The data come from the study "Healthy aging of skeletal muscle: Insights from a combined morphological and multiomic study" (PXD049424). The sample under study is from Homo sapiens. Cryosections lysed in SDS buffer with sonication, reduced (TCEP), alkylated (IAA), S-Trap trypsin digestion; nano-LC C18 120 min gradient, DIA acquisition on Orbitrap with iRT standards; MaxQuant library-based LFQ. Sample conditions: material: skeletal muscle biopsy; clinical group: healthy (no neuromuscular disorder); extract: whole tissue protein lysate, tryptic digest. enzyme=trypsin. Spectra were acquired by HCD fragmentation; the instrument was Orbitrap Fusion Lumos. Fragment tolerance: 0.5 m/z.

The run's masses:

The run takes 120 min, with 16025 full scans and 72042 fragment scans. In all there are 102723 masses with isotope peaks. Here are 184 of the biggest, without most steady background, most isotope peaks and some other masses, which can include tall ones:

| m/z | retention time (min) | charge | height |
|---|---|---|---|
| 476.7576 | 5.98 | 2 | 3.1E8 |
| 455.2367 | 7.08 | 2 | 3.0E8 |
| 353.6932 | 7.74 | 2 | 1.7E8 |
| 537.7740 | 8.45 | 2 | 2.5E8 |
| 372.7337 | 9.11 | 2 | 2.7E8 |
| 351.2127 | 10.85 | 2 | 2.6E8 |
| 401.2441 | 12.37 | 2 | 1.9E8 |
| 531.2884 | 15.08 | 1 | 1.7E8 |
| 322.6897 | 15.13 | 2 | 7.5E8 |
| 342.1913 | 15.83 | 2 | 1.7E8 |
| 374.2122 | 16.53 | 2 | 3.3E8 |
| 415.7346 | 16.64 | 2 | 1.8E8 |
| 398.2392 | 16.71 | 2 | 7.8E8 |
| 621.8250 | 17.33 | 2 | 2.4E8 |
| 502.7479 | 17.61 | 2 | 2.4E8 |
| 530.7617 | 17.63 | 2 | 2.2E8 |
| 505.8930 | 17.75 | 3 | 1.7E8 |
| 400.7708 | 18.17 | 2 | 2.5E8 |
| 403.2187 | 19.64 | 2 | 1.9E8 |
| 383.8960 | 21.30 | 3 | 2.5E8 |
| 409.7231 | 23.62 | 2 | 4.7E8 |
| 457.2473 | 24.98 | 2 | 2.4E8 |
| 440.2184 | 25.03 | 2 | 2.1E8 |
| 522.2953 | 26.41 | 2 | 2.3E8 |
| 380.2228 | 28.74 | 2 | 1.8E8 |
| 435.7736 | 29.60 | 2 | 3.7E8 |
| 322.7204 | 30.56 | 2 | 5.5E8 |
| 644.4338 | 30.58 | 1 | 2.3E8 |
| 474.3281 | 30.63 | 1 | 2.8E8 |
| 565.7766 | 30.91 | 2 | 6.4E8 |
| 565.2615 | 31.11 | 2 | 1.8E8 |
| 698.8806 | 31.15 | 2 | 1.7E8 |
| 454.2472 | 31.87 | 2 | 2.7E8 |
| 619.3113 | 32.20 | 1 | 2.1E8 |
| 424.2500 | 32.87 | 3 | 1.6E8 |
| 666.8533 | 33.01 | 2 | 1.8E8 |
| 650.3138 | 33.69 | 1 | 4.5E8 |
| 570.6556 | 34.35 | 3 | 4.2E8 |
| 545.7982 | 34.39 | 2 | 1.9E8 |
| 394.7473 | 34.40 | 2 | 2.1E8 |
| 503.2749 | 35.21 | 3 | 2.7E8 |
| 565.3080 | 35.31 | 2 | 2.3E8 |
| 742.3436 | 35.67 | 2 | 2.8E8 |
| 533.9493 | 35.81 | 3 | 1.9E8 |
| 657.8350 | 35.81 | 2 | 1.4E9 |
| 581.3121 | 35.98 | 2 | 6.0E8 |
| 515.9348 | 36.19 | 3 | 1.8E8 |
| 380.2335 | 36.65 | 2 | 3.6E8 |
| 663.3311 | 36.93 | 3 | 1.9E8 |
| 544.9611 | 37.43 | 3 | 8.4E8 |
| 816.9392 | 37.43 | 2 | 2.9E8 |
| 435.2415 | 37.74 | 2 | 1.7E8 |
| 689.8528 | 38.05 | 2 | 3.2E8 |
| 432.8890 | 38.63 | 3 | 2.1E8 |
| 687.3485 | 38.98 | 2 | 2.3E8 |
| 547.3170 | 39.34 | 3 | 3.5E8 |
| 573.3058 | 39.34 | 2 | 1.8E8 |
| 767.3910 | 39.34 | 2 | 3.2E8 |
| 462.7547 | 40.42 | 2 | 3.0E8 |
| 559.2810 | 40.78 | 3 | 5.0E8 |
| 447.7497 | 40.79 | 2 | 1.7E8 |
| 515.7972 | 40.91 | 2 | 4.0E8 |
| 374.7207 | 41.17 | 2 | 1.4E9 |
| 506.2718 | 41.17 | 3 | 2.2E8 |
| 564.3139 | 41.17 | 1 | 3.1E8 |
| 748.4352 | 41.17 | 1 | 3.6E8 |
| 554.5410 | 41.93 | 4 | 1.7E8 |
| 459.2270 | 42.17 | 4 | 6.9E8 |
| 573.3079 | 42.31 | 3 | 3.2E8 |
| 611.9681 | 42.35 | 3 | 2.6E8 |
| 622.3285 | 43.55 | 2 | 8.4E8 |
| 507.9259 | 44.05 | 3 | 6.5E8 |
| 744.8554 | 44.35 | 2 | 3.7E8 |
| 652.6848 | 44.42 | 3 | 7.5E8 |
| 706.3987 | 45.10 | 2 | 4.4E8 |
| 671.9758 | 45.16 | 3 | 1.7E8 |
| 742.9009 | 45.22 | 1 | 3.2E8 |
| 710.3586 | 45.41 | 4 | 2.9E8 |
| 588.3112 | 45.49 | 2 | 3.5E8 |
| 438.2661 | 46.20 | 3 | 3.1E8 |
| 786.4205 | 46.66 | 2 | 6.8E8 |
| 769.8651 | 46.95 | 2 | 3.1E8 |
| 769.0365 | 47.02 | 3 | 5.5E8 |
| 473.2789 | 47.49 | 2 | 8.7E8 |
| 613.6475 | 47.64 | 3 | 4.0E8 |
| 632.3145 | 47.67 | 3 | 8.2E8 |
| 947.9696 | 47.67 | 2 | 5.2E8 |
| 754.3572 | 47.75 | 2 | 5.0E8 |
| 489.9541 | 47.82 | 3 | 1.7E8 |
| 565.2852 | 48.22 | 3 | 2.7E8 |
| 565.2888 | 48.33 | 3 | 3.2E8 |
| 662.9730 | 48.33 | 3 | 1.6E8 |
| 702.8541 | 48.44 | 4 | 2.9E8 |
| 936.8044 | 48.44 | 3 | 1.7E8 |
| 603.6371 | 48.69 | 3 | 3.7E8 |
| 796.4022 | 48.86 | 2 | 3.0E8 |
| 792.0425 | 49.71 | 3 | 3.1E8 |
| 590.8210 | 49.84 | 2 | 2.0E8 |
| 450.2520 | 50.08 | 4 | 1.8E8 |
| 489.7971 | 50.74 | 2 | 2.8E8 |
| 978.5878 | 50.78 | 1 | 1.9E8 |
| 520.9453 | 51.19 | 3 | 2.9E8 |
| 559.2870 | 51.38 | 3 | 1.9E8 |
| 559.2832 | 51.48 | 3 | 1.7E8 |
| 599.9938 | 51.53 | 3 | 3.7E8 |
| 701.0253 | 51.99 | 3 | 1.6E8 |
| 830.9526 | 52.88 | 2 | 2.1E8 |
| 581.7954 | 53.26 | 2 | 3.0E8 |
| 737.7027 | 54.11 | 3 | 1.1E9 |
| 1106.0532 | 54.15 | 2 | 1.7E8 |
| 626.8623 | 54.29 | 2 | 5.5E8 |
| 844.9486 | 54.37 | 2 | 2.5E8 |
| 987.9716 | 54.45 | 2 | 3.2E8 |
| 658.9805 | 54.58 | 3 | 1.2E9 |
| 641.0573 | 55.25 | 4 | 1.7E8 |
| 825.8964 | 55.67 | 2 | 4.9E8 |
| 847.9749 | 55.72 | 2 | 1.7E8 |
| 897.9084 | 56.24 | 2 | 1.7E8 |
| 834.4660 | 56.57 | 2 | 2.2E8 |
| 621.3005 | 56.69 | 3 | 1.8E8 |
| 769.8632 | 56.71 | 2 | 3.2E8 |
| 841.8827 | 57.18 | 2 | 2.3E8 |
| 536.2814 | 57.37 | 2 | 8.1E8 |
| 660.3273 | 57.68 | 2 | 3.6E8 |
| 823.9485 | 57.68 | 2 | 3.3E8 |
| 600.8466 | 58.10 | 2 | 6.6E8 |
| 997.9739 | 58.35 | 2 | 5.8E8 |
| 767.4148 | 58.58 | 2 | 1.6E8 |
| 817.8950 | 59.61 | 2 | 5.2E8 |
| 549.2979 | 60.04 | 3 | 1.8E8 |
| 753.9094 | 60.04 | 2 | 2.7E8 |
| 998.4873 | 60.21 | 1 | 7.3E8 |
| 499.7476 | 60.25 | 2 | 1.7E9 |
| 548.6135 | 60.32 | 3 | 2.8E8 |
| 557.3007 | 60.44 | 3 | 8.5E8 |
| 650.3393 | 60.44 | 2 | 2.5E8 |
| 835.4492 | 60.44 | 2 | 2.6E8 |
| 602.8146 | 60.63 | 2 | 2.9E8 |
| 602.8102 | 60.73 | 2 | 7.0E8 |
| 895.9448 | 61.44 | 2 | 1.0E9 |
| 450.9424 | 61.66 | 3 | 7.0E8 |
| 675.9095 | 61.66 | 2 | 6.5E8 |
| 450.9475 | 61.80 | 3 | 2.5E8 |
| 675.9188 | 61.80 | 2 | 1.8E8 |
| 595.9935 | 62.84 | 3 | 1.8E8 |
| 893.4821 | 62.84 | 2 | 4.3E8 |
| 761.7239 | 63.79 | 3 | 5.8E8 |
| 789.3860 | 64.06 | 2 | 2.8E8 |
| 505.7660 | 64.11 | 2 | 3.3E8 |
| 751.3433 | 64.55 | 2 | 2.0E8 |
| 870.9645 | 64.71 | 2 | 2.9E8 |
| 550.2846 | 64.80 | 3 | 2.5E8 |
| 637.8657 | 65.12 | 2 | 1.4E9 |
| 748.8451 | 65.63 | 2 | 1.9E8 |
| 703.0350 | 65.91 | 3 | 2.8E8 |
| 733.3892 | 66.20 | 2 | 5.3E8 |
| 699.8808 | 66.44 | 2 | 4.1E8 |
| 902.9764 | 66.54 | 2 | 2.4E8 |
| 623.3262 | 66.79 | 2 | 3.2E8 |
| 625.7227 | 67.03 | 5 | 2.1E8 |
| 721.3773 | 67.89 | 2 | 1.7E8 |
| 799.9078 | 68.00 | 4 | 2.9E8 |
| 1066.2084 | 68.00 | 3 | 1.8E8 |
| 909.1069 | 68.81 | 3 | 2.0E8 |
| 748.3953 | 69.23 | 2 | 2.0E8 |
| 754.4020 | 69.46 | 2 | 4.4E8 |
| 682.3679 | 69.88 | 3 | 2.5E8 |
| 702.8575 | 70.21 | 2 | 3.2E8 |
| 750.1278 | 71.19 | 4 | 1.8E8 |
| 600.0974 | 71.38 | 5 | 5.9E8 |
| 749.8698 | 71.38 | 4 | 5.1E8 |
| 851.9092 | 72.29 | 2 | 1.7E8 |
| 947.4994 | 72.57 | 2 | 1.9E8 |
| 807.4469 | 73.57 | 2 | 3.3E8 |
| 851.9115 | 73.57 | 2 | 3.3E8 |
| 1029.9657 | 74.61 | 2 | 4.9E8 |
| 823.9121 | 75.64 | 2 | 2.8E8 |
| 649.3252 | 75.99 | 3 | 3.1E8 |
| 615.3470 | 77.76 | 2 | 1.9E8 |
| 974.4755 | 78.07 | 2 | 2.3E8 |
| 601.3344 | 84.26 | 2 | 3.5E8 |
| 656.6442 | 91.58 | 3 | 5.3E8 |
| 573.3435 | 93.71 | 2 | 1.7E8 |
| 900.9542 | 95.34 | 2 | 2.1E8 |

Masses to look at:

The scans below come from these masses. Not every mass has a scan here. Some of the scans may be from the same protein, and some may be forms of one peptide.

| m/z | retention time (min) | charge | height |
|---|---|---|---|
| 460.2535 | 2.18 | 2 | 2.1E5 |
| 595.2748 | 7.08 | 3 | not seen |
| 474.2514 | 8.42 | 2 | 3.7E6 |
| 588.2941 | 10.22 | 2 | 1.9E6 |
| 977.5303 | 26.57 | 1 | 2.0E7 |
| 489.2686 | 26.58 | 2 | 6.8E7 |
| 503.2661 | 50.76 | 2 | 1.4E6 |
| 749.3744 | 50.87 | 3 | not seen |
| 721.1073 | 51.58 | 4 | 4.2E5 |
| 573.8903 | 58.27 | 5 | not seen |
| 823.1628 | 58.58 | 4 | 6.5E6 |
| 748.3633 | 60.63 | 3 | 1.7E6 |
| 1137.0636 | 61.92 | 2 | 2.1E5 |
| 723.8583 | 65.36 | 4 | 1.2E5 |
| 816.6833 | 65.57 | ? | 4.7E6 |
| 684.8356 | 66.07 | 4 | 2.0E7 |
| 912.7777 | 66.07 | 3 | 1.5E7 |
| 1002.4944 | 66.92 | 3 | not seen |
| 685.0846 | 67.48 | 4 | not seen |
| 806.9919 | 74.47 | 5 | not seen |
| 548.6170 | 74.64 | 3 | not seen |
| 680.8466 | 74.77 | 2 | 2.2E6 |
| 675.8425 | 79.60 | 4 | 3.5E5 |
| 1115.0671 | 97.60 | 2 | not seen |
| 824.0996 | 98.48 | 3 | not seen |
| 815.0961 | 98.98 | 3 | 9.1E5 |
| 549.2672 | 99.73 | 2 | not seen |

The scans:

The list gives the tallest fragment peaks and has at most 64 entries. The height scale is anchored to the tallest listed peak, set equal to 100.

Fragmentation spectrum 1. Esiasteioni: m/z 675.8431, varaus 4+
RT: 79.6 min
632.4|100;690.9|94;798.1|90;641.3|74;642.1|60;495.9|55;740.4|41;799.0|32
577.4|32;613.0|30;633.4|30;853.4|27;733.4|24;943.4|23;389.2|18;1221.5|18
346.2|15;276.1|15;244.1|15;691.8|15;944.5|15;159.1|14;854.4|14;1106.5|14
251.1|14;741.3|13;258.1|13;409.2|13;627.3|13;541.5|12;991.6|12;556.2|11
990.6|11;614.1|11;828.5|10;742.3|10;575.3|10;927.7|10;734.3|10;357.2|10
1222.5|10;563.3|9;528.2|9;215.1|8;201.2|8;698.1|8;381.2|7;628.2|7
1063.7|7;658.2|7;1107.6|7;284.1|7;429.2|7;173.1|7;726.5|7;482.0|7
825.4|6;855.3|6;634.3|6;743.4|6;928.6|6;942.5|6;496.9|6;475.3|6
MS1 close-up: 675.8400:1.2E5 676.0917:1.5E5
Rank 1: AEAHFALIHYAGVVDYN(-nh3)ITGWLEK
Confidence: 0.75
Peak labels:
159.1 Imm-W
173.1 a(2)
201.2 b(2)
244.1 a(3)
258.1 y(2)-H2O
276.1 y(2)
381.2 a(4)
389.2 y(3)
409.2 b(4)
495.9 b(9)^2
556.2 b(5)
575.3 y(4)
577.4 b(10)^2
613.0 b(11)^2
627.3 b(6)
632.4 y(5)
633.4 y(5) 13C
641.3 b(12)^2
690.9 b(13)^2
733.4 y(6)
734.3 y(6) 13C
740.4 b(14)^2 or b(7)
798.1 b(15)^2
825.4 a(8)
828.5 y(7)-H2O
853.4 b(8)
854.4 b(8) 13C
943.4 y(8)
944.5 y(8) 13C
990.6 b(9)
1063.7 b(20)^2
1106.5 y(9)
1107.6 y(9) 13C
1221.5 y(10)
1222.5 y(10) 13C

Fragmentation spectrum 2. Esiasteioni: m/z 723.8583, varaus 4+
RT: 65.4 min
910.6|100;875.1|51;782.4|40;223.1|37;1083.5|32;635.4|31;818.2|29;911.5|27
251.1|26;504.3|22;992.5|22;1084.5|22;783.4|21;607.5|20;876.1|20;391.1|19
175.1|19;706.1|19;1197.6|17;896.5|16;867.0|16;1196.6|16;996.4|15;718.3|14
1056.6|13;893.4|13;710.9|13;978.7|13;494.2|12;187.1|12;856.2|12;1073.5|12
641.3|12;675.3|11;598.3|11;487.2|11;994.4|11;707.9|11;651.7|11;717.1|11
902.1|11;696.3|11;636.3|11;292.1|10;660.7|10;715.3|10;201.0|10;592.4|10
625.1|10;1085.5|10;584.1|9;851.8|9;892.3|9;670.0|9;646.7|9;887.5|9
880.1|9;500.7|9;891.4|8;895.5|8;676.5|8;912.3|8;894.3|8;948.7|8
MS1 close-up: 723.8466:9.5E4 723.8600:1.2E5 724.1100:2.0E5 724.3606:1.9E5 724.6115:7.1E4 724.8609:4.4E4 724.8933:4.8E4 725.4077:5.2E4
Rank 1: K(fo)RQEAPPHIFSISDNAYQFMLTDR
Confidence: 0.45
Could also be: (fo)-KRQEAPPHIFSISDNAYQFMLTDR [0.30]
Too few site-determining ions to place the modification firmly.
Peak labels (best match):
175.1 y(1)
391.1 y(3)
487.2 y(4)-NH3 or b(8)^2
504.3 y(4)
635.4 y(5)
636.3 y(5) 13C
641.3 b(5)
707.9 b(12)-H2O^2
717.1 b(12)^2
782.4 y(6)
783.4 y(6) 13C
818.2 b(14)^2 or y(21)^3
875.1 b(15)^2
893.4 y(7)-NH3
894.3 y(7)-NH3 13C
910.6 b(16)^2 or y(7)
992.5 b(17)^2
1073.5 y(8)

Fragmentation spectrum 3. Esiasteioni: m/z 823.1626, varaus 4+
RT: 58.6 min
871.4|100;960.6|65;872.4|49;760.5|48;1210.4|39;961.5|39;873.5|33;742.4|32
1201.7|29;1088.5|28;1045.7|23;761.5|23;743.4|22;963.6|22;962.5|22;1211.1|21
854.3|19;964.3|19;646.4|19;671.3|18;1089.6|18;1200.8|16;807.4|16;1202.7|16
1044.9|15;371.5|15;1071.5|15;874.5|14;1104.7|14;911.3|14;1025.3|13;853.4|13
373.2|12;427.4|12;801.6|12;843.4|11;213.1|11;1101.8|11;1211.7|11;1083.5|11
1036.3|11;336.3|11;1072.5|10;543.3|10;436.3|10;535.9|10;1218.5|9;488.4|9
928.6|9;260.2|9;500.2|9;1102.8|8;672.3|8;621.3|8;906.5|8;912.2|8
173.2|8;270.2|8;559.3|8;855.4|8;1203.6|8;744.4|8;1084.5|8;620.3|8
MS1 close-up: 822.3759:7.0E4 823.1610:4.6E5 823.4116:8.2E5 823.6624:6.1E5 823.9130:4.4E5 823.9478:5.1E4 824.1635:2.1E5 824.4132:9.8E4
Rank 1: QREEQAEPDGTEVADKAAYLQSLNSADLLK
Confidence: 0.99
Peak labels:
260.2 y(2)
336.3 b(5)^2
373.2 y(3)
436.3 b(7)^2
488.4 y(4)
543.3 b(4)
559.3 y(5)
621.3 b(11)^2
646.4 y(6)
671.3 b(5)
672.3 b(5) 13C
742.4 b(6)
760.5 y(7)
761.5 y(7) 13C
807.4 y(23)^3
843.4 a(7)
853.4 b(7)-H2O
871.4 b(7)
872.4 b(7) 13C
911.3 y(17)^2 or b(25)^3
960.6 y(9)
961.5 y(9) 13C
963.6 b(18)^2
1025.3 y(19)^2
1044.9 b(19)^2
1083.5 b(9)
1084.5 b(9) 13C
1088.5 y(10)
1089.6 y(10) 13C
1101.8 b(20)^2
1201.7 y(11)
1202.7 y(11) 13C
1210.4 y(23)^2

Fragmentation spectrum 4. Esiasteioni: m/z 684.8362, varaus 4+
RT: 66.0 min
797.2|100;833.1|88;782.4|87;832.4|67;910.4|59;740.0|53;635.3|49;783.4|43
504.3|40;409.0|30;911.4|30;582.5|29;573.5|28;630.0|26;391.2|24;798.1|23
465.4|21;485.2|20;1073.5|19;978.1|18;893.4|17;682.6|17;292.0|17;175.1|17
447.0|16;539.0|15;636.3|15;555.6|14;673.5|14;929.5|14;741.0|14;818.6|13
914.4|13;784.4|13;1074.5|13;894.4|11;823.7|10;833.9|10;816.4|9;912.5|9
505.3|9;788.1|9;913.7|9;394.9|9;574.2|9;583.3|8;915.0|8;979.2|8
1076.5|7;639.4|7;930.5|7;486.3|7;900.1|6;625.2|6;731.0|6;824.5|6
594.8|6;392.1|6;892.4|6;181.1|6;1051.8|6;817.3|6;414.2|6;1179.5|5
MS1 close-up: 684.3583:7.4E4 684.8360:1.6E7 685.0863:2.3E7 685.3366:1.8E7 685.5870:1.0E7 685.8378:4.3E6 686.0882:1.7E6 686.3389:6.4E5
Rank 1: RQEAPPHIFSISDNAYQFMLTDR
Confidence: 0.99
Peak labels:
175.1 y(1)
292.0 b(5)^2
391.2 y(3)
392.1 y(3) 13C
409.0 b(7)^2
414.2 b(3)
465.4 b(8)^2
485.2 b(4)
504.3 y(4)
505.3 y(4) 13C
539.0 b(9)^2
555.6 b(15)^3
582.5 b(10)^2
630.0 b(11)-H2O^2 or y(10)^2
635.3 y(5)
636.3 y(5) 13C
673.5 b(12)-H2O^2
682.6 b(12)^2
740.0 b(13)^2
782.4 y(6)
783.4 y(6) 13C
797.2 b(14)^2
816.4 b(7)
817.3 b(7) 13C
832.4 b(15)^2
892.4 y(7)-H2O
893.4 y(7)-NH3
894.4 y(7)-NH3 13C
910.4 y(7)
911.4 y(7) 13C
914.4 b(16)^2
929.5 b(8)
930.5 b(8) 13C
978.1 b(17)^2
1051.8 b(18)^2
1073.5 y(8)
1074.5 y(8) 13C
1076.5 b(9)

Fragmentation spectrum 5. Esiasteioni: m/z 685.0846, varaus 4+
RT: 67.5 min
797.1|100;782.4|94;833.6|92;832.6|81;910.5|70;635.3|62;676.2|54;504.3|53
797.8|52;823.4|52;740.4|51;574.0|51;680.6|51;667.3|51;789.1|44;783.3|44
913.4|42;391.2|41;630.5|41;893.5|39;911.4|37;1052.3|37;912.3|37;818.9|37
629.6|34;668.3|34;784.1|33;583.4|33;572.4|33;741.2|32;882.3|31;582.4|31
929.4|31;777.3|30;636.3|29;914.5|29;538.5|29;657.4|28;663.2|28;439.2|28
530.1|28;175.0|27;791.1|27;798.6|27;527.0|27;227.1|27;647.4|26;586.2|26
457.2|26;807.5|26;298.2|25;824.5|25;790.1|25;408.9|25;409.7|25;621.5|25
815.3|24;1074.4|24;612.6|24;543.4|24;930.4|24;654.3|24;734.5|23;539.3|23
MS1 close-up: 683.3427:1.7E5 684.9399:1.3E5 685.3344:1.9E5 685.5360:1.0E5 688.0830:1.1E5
Relative to scan 4, the neutral mass is about 0.99 Da heavier. The peaks in common include scan 4's b(13)^2, y(1), y(3), y(4), y(5), y(6) and y(7).
Rank 1: RQ(deam)EAPPHIFSISDNAYQFMLTDR
Confidence: 0.80
Could also be: RQEAPPHIFSISDNAYQFMLTDR picked at isotope +1 [0.05]
Either deamidation, or the instrument picked a heavier isotope.
Peak labels (best match):
175.0 y(1)
391.2 y(3)
504.3 y(4)
635.3 y(5)
636.3 y(5) 13C
663.2 b(6)-NH3
680.6 parent-H2O^4
740.4 b(13)^2
782.4 y(6)
783.3 y(6) 13C
797.8 b(14)^2
910.5 y(7)
911.4 y(7) 13C
1052.3 b(18)^2

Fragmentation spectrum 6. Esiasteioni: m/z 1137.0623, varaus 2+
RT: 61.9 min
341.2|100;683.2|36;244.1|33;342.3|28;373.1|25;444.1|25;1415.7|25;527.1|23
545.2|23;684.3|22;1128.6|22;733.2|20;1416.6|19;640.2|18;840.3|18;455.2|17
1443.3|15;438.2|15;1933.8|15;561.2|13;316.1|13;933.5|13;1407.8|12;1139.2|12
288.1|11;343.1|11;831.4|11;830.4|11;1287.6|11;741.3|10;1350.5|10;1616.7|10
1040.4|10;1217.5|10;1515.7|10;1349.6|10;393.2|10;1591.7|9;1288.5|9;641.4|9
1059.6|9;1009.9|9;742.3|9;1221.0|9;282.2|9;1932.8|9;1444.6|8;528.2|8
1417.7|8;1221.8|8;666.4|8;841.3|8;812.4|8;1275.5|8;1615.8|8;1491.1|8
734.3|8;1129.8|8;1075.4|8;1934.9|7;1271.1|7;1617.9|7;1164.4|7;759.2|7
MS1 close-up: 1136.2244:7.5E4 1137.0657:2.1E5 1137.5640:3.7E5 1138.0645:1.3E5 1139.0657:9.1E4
Rank 1: (fo)-TEGGATLTVKDDQVFPMNPPK
Confidence: 0.85
Peak labels:
244.1 y(2)
288.1 a(3)
316.1 b(3)
341.2 y(3)
373.1 b(4)
438.2 y(4)-NH3
444.1 b(5)
455.2 y(4)
527.1 b(6)-H2O
528.2 b(6)-H2O 13C
545.2 b(6)
640.2 b(7)-H2O
641.4 b(7)-H2O 13C
666.4 y(6)-NH3
683.2 y(6)
741.3 b(8)-H2O
759.2 b(8)
812.4 y(7)-H2O
830.4 y(7)
840.3 b(9)-H2O
1287.6 y(11)
1288.5 y(11) 13C
1415.7 y(12)
1416.6 y(12) 13C
1615.8 y(14)
1932.8 b(18)

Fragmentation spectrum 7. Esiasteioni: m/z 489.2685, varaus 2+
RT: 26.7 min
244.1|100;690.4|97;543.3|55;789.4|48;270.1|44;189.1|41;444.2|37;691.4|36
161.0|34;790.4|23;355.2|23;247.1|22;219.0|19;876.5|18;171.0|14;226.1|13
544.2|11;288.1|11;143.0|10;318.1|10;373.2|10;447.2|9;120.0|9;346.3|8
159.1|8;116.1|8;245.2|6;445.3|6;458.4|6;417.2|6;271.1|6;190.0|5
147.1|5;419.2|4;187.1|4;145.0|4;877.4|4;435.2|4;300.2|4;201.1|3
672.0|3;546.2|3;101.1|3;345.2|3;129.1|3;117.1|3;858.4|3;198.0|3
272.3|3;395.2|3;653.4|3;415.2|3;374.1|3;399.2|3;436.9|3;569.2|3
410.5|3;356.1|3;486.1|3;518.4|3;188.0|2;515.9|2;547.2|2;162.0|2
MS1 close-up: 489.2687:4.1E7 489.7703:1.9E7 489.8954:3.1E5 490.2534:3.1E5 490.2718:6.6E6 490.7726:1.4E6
Rank 1: TSVFVAEPK
Confidence: 0.99
Peak labels:
120.0 Imm-F
129.1 y(1)-H2O
147.1 y(1)
161.0 a(2)
171.0 b(2)-H2O
189.1 b(2)
226.1 y(2)-H2O
244.1 y(2)
270.1 b(3)-H2O
288.1 b(3)
355.2 y(3)-H2O
373.2 y(3)
374.1 y(3) 13C
395.2 y(7)^2
417.2 b(4)-H2O
435.2 b(4)
444.2 y(4)
445.3 y(4) 13C
543.3 y(5)
544.2 y(5) 13C
690.4 y(6)
691.4 y(6) 13C
789.4 y(7)
790.4 y(7) 13C
858.4 y(8)-H2O
876.5 y(8)
877.4 y(8) 13C

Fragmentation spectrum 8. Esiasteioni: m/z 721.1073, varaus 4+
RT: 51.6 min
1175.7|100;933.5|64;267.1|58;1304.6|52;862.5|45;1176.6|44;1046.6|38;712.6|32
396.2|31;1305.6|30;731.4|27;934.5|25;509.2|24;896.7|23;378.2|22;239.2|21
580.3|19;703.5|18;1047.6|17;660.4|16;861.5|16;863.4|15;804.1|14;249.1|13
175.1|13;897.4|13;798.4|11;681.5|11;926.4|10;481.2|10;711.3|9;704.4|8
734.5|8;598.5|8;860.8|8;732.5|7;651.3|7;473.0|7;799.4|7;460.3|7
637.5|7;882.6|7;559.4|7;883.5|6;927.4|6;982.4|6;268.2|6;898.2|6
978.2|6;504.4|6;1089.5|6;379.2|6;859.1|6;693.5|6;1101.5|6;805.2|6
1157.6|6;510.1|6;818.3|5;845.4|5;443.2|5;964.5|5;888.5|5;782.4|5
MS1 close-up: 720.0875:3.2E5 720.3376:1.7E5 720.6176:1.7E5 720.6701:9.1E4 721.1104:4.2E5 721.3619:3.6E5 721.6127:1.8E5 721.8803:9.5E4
Rank 1: KRQEAPPHIFSISDNAYQFM(ox)LTDR picked at isotope +1
Confidence: 0.65
Could also be: KRQ(deam)EAPPHIFSISDNAYQFM(ox)LTDR [0.15]
Either deamidation, or the instrument picked a heavier isotope.
Peak labels (best match):
175.1 y(1)
267.1 b(2)-H2O
396.2 b(3)-NH3
473.0 b(8)^2
504.4 y(4)
651.3 y(5)
693.5 b(6)-NH3
798.4 y(6)
799.4 y(6) 13C
804.1 b(14)^2
896.7 b(16)^2
926.4 y(7)
978.2 b(17)^2
1089.5 y(8)

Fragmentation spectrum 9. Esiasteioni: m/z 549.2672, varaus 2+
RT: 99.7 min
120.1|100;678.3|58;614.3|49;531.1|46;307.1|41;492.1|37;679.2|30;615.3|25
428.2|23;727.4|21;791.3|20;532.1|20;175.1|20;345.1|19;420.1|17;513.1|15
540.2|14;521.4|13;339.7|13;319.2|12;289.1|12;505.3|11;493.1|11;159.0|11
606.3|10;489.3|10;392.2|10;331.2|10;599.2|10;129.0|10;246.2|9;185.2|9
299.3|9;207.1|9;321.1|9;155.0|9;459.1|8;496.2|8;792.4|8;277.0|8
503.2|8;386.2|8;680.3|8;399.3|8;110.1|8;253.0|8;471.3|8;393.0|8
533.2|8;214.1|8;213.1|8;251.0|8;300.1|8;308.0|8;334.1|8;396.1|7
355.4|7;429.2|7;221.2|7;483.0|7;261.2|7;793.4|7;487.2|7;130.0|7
Rank 1: (fo)-MFLWM(ox)VAR
Confidence: 0.75
Peak labels:
120.1 Imm-F
159.0 Imm-W
175.1 y(1)
246.2 y(2)
289.1 b(2)-H2O
307.1 b(2)
339.7 y(5)^2
345.1 y(3)
392.2 a(3)
396.1 y(6)^2
420.1 b(3)
492.1 y(4)
493.1 y(4) 13C
540.2 parent-H2O^2
606.3 b(4)
678.3 y(5)
679.2 y(5) 13C
791.3 y(6)
792.4 y(6) 13C

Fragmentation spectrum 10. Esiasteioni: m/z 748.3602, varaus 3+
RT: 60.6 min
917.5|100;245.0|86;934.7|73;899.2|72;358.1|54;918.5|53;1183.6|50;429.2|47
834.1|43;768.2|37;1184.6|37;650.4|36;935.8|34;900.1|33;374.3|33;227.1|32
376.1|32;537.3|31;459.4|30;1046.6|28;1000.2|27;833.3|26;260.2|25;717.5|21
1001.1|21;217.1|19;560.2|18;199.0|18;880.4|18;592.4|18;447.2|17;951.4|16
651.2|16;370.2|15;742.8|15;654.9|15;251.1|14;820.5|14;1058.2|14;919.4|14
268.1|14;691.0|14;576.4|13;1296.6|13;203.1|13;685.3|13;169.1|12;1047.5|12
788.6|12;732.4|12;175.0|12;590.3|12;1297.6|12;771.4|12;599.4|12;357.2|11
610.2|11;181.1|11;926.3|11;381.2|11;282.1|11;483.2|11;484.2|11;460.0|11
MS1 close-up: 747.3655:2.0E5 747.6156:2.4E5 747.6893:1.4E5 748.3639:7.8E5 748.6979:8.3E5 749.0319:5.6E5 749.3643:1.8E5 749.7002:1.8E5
Rank 1: EDMAMMTHLHEPAVLYNLK
Confidence: 0.99
Peak labels:
217.1 a(2)
227.1 b(2)-H2O
245.0 b(2)
260.2 y(2)
357.2 y(3)-NH3
358.1 b(3)-H2O
374.3 y(3)
376.1 b(3)
429.2 b(4)-H2O
447.2 b(4)
459.4 y(8)^2
537.3 y(4)
560.2 b(5)-H2O
590.3 b(10)-H2O^2
592.4 y(10)^2
599.4 b(10)^2
650.4 y(5)
651.2 y(5) 13C
654.9 b(11)-H2O^2
717.5 y(12)^2
732.4 y(6)-NH3
768.2 y(13)^2
820.5 y(7)
833.3 y(14)^2
899.2 y(15)^2
917.5 y(8)
918.5 y(8) 13C
934.7 y(16)^2
1000.2 y(17)^2
1046.6 y(9)
1047.5 y(9) 13C
1183.6 y(10)
1184.6 y(10) 13C
1296.6 y(11)
1297.6 y(11) 13C

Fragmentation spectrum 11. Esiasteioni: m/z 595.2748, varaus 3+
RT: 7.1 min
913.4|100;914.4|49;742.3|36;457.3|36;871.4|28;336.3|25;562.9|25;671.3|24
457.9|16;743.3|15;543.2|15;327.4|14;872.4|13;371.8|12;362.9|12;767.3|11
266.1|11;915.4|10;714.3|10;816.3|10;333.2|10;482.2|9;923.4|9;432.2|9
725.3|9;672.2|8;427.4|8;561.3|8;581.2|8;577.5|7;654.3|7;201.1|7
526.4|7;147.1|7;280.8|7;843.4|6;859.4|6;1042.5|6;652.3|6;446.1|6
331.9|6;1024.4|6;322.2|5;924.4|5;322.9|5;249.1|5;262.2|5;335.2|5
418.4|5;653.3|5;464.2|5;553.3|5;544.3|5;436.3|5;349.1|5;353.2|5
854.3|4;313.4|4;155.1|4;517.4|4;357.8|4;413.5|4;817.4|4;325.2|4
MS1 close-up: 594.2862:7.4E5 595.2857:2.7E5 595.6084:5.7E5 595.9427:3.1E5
Compared with scan 3, the neutral mass is about 1505.82 Da lighter. The peaks in common include scan 3's b(4), b(5), b(5)^2, b(6), b(7) and b(7)^2. Moved by the same mass, divided by the ion's charge: that scan's y(23)^2 to 457.3 (y(9)^2 here).
Rank 1: QREEQAEPD(-h2o)GTEVADK
Confidence: 0.55
Could also be: QREEQAEPDGT(-h2o)EVADK [0.30]
Too few site-determining ions to place the modification firmly.
Peak labels (best match):
147.1 y(1)
262.2 y(2)
333.2 y(3)
336.3 b(5)^2
371.8 b(6)^2
432.2 y(4)
436.3 b(7)^2
457.3 y(9)^2
543.2 b(4)
544.3 b(4) 13C
561.3 y(5)
654.3 b(5)-NH3
671.3 b(5)
672.2 b(5) 13C
714.3 a(6)
725.3 b(6)-NH3
742.3 b(6)
743.3 b(6) 13C
816.3 y(8)
817.4 y(8) 13C
843.4 a(7)
854.3 b(7)-NH3
871.4 b(7)
872.4 b(7) 13C
913.4 y(9)
914.4 y(9) 13C
1024.4 y(10)-H2O
1042.5 y(10)

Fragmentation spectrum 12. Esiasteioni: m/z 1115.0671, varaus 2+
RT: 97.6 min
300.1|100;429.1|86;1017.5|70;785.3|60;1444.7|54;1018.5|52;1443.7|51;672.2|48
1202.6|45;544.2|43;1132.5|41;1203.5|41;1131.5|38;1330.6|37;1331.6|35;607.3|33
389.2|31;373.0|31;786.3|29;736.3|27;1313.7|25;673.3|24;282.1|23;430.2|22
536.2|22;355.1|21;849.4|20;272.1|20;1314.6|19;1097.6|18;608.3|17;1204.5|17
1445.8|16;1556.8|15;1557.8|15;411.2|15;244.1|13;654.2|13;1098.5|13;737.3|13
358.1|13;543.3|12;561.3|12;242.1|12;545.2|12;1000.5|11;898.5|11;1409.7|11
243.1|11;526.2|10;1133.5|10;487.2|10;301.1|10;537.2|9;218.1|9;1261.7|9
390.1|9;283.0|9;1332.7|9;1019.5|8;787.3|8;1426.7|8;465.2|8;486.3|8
Rank 1: (fo)-GTLEDQIISANPLLEAFGNAK
Confidence: 0.90
Peak labels:
218.1 y(2)
272.1 a(3)
282.1 b(3)-H2O
300.1 b(3)
389.2 y(4)
390.1 y(4) 13C
411.2 b(4)-H2O
429.1 b(4)
430.2 b(4) 13C
526.2 b(5)-H2O
536.2 y(5)
537.2 y(5) 13C
544.2 b(5)
545.2 b(5) 13C
607.3 y(6)
608.3 y(6) 13C
654.2 b(6)-H2O
672.2 b(6)
673.3 b(6) 13C
736.3 y(7)
737.3 y(7) 13C
785.3 b(7)
786.3 b(7) 13C
849.4 y(8)
898.5 b(8)
1313.7 y(13)-H2O
1331.6 y(13)
1332.7 y(13) 13C
1426.7 y(14)-H2O
1444.7 y(14)
1445.8 y(14) 13C
1557.8 y(15)

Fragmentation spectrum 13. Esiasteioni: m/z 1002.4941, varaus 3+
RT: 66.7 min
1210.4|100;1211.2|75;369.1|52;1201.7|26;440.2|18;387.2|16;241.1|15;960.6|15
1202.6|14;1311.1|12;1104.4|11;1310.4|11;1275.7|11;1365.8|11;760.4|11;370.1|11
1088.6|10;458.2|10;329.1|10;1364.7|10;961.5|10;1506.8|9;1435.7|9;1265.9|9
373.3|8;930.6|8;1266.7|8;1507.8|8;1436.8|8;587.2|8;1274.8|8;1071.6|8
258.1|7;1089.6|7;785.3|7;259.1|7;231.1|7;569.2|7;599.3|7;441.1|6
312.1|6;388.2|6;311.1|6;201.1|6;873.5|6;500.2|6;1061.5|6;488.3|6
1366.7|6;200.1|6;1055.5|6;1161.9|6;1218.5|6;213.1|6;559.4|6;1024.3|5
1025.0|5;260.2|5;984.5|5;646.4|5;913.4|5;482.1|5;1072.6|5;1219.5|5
Relative to scan 3, the neutral mass is about 284.16 Da lighter. The peaks in common include that scan's y(4), y(5), y(6), y(7), y(10), y(11), y(19)^2 and y(23)^2. Shifted by that mass: that scan's b(4) to 259.1 (b(2) here), b(5) to 387.2 (b(3) here), b(6) to 458.2 (b(4) here), b(7) to 587.2 (b(5) here).
Rank 1: EEQAEPDGTEVADKAAYLQSLNSADLLK
Confidence: 0.99
Peak labels:
231.1 a(2)
241.1 b(2)-H2O
259.1 b(2)
369.1 b(3)-H2O
373.3 y(3)
387.2 b(3)
440.2 b(4)-H2O
458.2 b(4)
488.3 y(4)
559.4 y(5)
569.2 b(5)-H2O
587.2 b(5)
646.4 y(6)
760.4 y(7)
873.5 y(8)
960.6 y(9) or y(18)^2
1025.0 y(19)^2
1071.6 y(10)-NH3
1072.6 y(10)-NH3 13C
1088.6 y(10)
1089.6 y(10) 13C
1104.4 y(21)^2
1201.7 y(11)
1202.6 y(11) 13C
1210.4 y(23)^2
1274.8 y(24)^2
1310.4 y(25)^2
1364.7 y(12)
1435.7 y(13)
1436.8 y(13) 13C
1506.8 y(14)
1507.8 y(14) 13C

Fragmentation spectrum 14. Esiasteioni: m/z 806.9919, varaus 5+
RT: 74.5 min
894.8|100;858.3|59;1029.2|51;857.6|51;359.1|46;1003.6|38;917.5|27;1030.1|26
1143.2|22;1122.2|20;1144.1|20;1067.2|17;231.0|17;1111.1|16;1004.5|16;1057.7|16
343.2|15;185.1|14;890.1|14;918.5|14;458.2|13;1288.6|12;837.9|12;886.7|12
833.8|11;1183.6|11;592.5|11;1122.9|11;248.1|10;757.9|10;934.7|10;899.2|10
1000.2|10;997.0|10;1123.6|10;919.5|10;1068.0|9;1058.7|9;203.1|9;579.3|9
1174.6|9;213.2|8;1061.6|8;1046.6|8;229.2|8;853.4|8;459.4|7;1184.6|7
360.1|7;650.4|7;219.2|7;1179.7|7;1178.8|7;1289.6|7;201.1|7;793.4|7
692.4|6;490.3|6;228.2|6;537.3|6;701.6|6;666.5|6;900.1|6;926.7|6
Compared with scan 10, the neutral mass is about 1787.86 Da heavier. Shared peaks include scan 10's y(5), y(8), y(9), y(10), y(10)^2, y(15)^2, y(16)^2 and y(17)^2.
Rank 1: DDQVFPMNPPKYDKIEDMAMMTHLHEPAVLYNLK
Confidence: 0.99
Peak labels:
203.1 a(2)
231.0 b(2)
359.1 b(3)
360.1 b(3) 13C
458.2 b(4)
537.3 y(4)
592.5 y(10)^2
650.4 y(5)
894.8 b(15)^2
899.2 y(15)^2
917.5 y(8)
918.5 y(8) 13C
934.7 y(16)^2
1000.2 y(17)^2
1029.2 y(26)^3
1046.6 y(9)
1057.7 y(18)^2
1067.2 y(27)^3
1122.2 y(19)^2
1123.6 b(10)-H2O
1143.2 y(29)^3
1174.6 b(20)-H2O^2
1178.8 y(20)^2
1183.6 y(10)
1184.6 y(10) 13C

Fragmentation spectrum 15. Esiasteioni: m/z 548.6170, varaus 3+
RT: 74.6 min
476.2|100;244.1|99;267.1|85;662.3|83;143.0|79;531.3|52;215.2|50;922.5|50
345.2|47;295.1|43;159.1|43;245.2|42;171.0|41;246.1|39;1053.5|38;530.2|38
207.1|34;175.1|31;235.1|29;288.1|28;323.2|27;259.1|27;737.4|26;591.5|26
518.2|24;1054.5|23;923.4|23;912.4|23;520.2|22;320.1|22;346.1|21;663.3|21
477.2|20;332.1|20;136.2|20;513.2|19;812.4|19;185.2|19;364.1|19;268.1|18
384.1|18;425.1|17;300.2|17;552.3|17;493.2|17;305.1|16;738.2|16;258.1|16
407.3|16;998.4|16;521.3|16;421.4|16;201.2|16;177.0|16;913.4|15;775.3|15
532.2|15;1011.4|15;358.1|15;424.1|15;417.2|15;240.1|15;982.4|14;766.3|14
Rank 1: AVYEKMFLWMVAR
Confidence: 0.99
Peak labels:
143.0 a(2)
159.1 Imm-W
171.0 b(2)
175.1 y(1)
246.1 y(2)
345.2 y(3)
476.2 y(4)
477.2 y(4) 13C
591.5 y(9)^2
662.3 y(5)
663.3 y(5) 13C
737.4 y(11)^2
775.3 y(6)
922.5 y(7)
923.4 y(7) 13C
982.4 b(8)
1053.5 y(8)
1054.5 y(8) 13C

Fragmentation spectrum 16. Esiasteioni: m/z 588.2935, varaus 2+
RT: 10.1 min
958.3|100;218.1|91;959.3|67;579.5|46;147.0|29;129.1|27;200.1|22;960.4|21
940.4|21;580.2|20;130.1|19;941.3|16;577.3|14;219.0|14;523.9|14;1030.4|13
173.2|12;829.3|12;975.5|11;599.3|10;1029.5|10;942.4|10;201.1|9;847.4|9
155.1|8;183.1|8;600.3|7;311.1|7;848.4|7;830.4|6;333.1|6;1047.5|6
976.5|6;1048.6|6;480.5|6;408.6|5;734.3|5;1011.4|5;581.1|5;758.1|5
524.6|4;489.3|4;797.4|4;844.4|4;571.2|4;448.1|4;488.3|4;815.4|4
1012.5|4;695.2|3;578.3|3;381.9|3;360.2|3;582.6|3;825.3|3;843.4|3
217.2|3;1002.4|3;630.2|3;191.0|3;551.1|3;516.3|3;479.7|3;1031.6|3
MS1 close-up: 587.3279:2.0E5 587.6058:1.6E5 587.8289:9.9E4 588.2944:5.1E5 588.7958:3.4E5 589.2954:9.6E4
Rank 1: EAQNRPFDAK
Confidence: 0.99
Peak labels:
129.1 y(1)-H2O
173.2 a(2)
183.1 b(2)-H2O
200.1 y(2)-H2O
218.1 y(2)
311.1 b(3)-H2O
333.1 y(3)
488.3 y(8)^2
523.9 y(9)^2
577.3 y(5)
578.3 y(5) 13C
579.5 parent-H2O^2
599.3 b(5)
825.3 b(7)-H2O
843.4 b(7)
847.4 y(7)
940.4 b(8)-H2O
941.3 b(8)-H2O 13C
958.3 b(8)
959.3 b(8) 13C
975.5 y(8)
976.5 y(8) 13C
1011.4 b(9)-H2O
1029.5 b(9)

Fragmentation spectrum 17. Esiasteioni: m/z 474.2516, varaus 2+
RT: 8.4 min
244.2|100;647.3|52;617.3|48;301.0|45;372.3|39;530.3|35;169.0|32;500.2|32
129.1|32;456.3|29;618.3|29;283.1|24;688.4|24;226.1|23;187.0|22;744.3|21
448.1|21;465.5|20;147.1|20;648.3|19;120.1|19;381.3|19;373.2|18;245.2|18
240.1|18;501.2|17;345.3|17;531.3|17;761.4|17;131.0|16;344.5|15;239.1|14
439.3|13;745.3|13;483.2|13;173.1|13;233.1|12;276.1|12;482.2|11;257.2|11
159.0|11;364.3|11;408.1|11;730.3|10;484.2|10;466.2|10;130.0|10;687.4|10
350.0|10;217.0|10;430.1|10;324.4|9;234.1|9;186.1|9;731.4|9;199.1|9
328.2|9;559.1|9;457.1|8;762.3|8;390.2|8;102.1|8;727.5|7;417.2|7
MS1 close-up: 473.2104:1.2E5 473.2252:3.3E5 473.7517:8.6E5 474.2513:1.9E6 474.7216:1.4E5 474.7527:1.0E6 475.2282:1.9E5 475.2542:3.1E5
Rank 1: (fo)-SANFQKPK
Confidence: 0.85
Peak labels:
120.1 Imm-F
129.1 y(1)-H2O
147.1 y(1)
159.0 a(2)
169.0 b(2)-H2O
187.0 b(2)
226.1 y(2)-H2O
244.2 y(2)
283.1 b(3)-H2O
301.0 b(3)
372.3 y(3)
381.3 y(6)^2
417.2 y(7)^2
430.1 b(4)-H2O
448.1 b(4)
465.5 parent-H2O^2
500.2 y(4)
559.1 b(5)-NH3
647.3 y(5)
648.3 y(5) 13C
761.4 y(6)
762.3 y(6) 13C

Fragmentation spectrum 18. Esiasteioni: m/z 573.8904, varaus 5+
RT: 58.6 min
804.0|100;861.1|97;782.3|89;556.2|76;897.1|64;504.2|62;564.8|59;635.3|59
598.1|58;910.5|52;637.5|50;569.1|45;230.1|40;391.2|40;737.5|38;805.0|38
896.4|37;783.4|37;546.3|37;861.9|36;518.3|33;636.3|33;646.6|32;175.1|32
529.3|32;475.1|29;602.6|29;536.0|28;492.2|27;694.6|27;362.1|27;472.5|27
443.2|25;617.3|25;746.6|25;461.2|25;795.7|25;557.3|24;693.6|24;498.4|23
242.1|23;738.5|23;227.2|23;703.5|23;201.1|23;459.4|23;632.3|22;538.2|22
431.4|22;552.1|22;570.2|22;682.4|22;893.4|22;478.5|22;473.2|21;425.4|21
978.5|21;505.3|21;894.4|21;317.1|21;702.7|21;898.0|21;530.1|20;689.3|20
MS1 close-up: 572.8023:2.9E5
Rank 1: KRQEAPPHIFSISDNAYQFMLTDR picked at isotope +1
Confidence: 0.98
Peak labels:
175.1 y(1)
391.2 y(3)
504.2 y(4)
505.3 y(4) 13C
529.3 b(9)^2
598.1 b(16)^3
617.3 y(5)-H2O
635.3 y(5)
646.6 b(11)^2
682.4 a(6)
746.6 b(13)^2
782.3 y(6)
783.4 y(6) 13C
804.0 b(14)^2
861.1 b(15)^2
893.4 y(7)-NH3
896.4 b(16)^2
910.5 y(7)

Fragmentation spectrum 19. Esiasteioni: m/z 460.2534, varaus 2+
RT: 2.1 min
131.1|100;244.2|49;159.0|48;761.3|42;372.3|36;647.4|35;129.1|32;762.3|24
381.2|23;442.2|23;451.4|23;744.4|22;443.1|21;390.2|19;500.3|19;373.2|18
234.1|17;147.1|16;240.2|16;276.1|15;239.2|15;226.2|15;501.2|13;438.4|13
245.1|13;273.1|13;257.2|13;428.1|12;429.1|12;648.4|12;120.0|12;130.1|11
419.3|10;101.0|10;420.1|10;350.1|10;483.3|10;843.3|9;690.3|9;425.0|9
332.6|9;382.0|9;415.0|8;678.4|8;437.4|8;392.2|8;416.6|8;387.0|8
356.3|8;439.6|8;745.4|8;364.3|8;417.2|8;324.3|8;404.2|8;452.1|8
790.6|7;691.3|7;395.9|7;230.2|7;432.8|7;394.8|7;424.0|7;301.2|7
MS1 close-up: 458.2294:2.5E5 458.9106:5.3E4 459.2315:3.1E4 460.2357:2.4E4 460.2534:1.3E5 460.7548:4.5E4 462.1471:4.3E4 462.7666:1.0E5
Relative to scan 17, this peptide measures about 28.00 Da lighter. Shared peaks include that scan's y(1), y(2), y(3), y(4), y(5), y(6), y(6)^2 and y(7)^2. Moved by the same mass: that scan's b(2) to 159.0, b(3) to 273.1.
Rank 1: SANFQKPK
Confidence: 0.99
Peak labels:
120.0 Imm-F
129.1 y(1)-H2O
131.1 a(2)
147.1 y(1)
159.0 b(2)
226.2 y(2)-H2O
244.2 y(2)
273.1 b(3)
324.3 y(5)^2
372.3 y(3)
381.2 y(6)^2
392.2 a(4)
417.2 y(7)^2
451.4 parent-H2O^2
483.3 y(4)-NH3
500.3 y(4)
647.4 y(5)
648.4 y(5) 13C
744.4 y(6)-NH3
761.3 y(6)
762.3 y(6) 13C

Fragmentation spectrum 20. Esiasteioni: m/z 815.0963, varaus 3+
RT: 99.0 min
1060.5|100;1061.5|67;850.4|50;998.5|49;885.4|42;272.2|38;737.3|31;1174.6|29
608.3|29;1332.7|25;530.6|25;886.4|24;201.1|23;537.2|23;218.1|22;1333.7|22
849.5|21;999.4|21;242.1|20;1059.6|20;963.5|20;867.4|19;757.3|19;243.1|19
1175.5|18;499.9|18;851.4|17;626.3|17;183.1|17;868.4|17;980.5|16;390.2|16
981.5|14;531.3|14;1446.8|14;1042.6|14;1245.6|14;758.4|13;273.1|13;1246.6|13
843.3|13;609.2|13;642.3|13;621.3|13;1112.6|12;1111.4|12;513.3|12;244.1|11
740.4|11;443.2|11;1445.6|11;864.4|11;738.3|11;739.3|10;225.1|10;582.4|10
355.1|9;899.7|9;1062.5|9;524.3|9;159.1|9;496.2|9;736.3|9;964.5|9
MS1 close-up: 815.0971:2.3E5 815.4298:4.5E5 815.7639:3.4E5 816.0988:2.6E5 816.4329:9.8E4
Rank 1: IQGTLEDQIISANPLLEAFGN(deam)AK
Confidence: 0.98
Peak labels:
201.1 y(2)-NH3
218.1 y(2)
225.1 b(2)-NH3
242.1 b(2)
390.2 y(4)
496.2 b(5)-NH3
513.3 b(5)
537.2 y(5)
608.3 y(6)
609.2 y(6) 13C
626.3 b(12)-H2O^2
642.3 b(6)
737.3 y(7)
738.3 y(7) 13C
757.3 b(7)
850.4 y(8)
851.4 y(8) 13C
867.4 b(8)-H2O
885.4 b(8)
886.4 b(8) 13C
963.5 y(9)
964.5 y(9) 13C
980.5 b(9)-H2O
998.5 b(9)
999.4 b(9) 13C
1060.5 y(10)
1061.5 y(10) 13C
1111.4 b(10)
1174.6 y(11)
1175.5 y(11) 13C
1245.6 y(12)
1246.6 y(12) 13C
1332.7 y(13)
1333.7 y(13) 13C
1445.6 y(14)

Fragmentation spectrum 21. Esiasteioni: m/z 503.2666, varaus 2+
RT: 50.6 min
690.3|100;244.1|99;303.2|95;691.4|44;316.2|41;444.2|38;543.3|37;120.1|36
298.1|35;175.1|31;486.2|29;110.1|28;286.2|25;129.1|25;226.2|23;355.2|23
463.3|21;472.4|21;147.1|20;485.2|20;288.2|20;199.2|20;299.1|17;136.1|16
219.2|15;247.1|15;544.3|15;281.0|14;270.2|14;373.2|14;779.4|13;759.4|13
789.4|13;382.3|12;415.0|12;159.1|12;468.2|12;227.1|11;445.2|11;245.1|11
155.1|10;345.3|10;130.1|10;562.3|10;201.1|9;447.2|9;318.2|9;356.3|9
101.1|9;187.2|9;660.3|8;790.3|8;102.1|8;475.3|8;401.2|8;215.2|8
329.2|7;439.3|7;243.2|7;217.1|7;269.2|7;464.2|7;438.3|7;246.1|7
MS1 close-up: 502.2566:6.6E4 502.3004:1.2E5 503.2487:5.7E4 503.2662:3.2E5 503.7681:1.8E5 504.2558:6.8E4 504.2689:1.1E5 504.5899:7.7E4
Against scan 7, the neutral mass is about 28.00 Da heavier. The peaks in common include scan 7's y(1), y(2), y(3), y(4), y(5), y(6) and y(7). Moved by the same mass: scan 7's b(2) to 217.1, b(3) to 316.2, b(4) to 463.3.
Rank 1: (fo)-TSVFVAEPK
Confidence: 0.60
Could also be: TS(fo)VFVAEPK [0.30]
Too few site-determining ions to place the modification firmly.
Peak labels (best match):
120.1 Imm-F
129.1 y(1)-H2O
147.1 y(1)
217.1 b(2)
226.2 y(2)-H2O
244.1 y(2)
288.2 a(3)
298.1 b(3)-H2O
316.2 b(3)
355.2 y(3)-H2O
373.2 y(3)
444.2 y(4)
445.2 y(4) 13C
463.3 b(4)
464.2 b(4) 13C
543.3 y(5)
562.3 b(5)
690.3 y(6)
691.4 y(6) 13C
789.4 y(7)
790.3 y(7) 13C

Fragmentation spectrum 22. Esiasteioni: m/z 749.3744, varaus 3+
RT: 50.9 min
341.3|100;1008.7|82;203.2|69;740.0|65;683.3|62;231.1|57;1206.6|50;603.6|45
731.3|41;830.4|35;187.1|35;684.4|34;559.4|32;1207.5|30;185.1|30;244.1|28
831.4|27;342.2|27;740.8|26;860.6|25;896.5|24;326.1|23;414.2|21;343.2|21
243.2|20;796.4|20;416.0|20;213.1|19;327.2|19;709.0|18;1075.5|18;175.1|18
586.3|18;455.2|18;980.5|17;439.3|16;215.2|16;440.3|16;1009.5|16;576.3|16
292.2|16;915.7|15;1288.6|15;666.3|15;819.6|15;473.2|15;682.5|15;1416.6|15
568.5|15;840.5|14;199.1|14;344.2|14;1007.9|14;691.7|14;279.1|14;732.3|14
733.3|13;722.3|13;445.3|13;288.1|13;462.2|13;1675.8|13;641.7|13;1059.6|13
Relative to scan 6, this peptide measures about 27.01 Da lighter. The peaks in common include scan 6's y(2), y(3), y(4) and y(6).
Rank 1: TEGGATLTVKDDQ(deam)VFPMNPPK
Confidence: 0.90
Peak labels:
203.2 a(2)
213.1 b(2)-H2O
231.1 b(2)
244.1 y(2)
288.1 b(3)
341.3 y(3)
455.2 y(4)
586.3 y(5)
666.3 y(6)-NH3
683.3 y(6)
684.4 y(6) 13C
709.0 y(12)^2 or b(14)^2
731.3 b(8)
732.3 b(8) 13C
830.4 y(7) or b(9)
896.5 b(17)^2
980.5 y(18)^2
1008.7 y(19)^2
1288.6 y(11)
1416.6 y(12) or b(14)

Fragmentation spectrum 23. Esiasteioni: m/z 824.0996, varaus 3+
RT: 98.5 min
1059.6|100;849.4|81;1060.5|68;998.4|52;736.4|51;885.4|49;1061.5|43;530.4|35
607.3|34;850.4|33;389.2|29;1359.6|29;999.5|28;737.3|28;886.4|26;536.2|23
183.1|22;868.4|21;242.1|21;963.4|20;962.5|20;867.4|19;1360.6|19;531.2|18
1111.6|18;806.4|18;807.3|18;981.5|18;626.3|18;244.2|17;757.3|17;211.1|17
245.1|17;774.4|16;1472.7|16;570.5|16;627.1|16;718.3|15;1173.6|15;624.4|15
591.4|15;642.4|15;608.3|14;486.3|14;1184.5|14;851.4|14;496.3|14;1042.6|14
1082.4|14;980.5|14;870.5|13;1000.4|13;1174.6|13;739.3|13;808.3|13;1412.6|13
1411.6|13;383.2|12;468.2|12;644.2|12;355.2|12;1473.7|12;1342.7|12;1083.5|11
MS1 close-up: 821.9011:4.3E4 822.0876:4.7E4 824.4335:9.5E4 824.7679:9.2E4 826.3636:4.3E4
Against scan 12, the neutral mass is about 241.16 Da heavier. Recurring here: that scan's y(4), y(5), y(6), y(7) and y(8).
Rank 1: IQGTLEDQIIS(fo)ANPLLEAFGNAK
Confidence: 0.85
Peak labels:
242.1 b(2)
383.2 b(4)-NH3
389.2 y(4)
496.3 b(5)-NH3
530.4 y(10)^2
536.2 y(5)
607.3 y(6)
608.3 y(6) 13C
624.4 b(6)-H2O
642.4 b(6)
718.3 y(7)-H2O
736.4 y(7)
737.3 y(7) 13C
739.3 b(7)-H2O
757.3 b(7)
849.4 y(8)
850.4 y(8) 13C
867.4 b(8)-H2O
868.4 b(16)^2 or b(8)-NH3
885.4 b(8)
886.4 b(8) 13C
962.5 y(9)
980.5 b(9)-H2O
981.5 b(9)-NH3
998.4 b(9)
999.5 b(9) 13C
1059.6 y(10)
1060.5 y(10) 13C
1111.6 b(10)
1173.6 y(11)
1174.6 y(11) 13C
1359.6 y(13)
1360.6 y(13) 13C
1411.6 b(13)
1412.6 b(13) 13C
1472.7 y(14)
1473.7 y(14) 13C

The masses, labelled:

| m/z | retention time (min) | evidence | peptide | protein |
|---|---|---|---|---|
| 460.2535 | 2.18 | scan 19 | SANFQKPK | MYH2 (or a close relative) |
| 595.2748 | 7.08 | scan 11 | QREEQAEPD(-h2o)GTEVADK (site uncertain) | MYH2 (or a close relative) |
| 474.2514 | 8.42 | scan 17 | (fo)-SANFQKPK | MYH2 (or a close relative) |
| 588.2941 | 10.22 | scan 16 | EAQNRPFDAK | MYH2 |
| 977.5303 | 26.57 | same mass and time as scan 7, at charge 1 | TSVFVAEPK | MYH2 (or a close relative) |
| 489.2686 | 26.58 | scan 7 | TSVFVAEPK | MYH2 (or a close relative) |
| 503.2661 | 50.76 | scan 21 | (fo)-TSVFVAEPK (site uncertain) | MYH2 (or a close relative) |
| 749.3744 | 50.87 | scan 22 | TEGGATLTVKDDQ(deam)VFPMNPPK | MYH2 |
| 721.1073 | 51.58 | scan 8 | KRQEAPPHIFSISDNAYQFM(ox)LTDR picked at isotope +1 (uncertain) | MYH2 (or a close relative), if the peptide is right |
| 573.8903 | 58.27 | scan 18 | KRQEAPPHIFSISDNAYQFMLTDR picked at isotope +1 | MYH2 (or a close relative) |
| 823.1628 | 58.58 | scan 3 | QREEQAEPDGTEVADKAAYLQSLNSADLLK | MYH2 (or a close relative) |
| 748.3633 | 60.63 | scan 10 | EDMAMMTHLHEPAVLYNLK | MYH2 (or a close relative) |
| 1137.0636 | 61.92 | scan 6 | (fo)-TEGGATLTVKDDQVFPMNPPK | MYH2 |
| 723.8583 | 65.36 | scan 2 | K(fo)RQEAPPHIFSISDNAYQFMLTDR (only a guess) | MYH2 (or a close relative), if the peptide is right |
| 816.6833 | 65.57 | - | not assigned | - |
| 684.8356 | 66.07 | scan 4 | RQEAPPHIFSISDNAYQFMLTDR | MYH2 (or a close relative) |
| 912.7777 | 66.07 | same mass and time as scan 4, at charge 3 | RQEAPPHIFSISDNAYQFMLTDR | MYH2 (or a close relative) |
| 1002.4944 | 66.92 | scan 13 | EEQAEPDGTEVADKAAYLQSLNSADLLK | MYH2 (or a close relative) |
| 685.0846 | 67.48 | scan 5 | RQ(deam)EAPPHIFSISDNAYQFMLTDR (uncertain) | MYH2 (or a close relative) |
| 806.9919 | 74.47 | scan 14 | DDQVFPMNPPKYDKIEDMAMMTHLHEPAVLYNLK | MYH2 (or a close relative) |
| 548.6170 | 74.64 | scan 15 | AVYEKMFLWMVAR | MYH2 |
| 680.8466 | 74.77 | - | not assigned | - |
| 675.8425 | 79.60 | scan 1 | AEAHFALIHYAGVVDYN(-nh3)ITGWLEK (uncertain) | MYH2, if the peptide is right |
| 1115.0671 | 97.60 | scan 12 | (fo)-GTLEDQIISANPLLEAFGNAK | MYH2 (or a close relative) |
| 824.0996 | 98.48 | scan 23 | IQGTLEDQIIS(fo)ANPLLEAFGNAK | MYH2 |
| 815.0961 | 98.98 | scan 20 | IQGTLEDQIISANPLLEAFGN(deam)AK | MYH2 |
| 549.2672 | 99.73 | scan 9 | (fo)-MFLWM(ox)VAR (uncertain) | MYH2, if the peptide is right |

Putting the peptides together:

- Scans 3, 4, 5, 6, 7, 10, 11, 12, 13, 14, 15, 16, 17, 18, 19, 20, 21, 22 and 23: 14 peptides of Myosin-2 (MYH2, Q9UKX2). These scans cover residues 26-44, 64-107, 147-170, 215-237, 371-400, 433-445 and 563-570 of its 1941 residues. 10 of the peptides could also come from a close relative. Scans 1, 2, 8 and 9 may belong here too.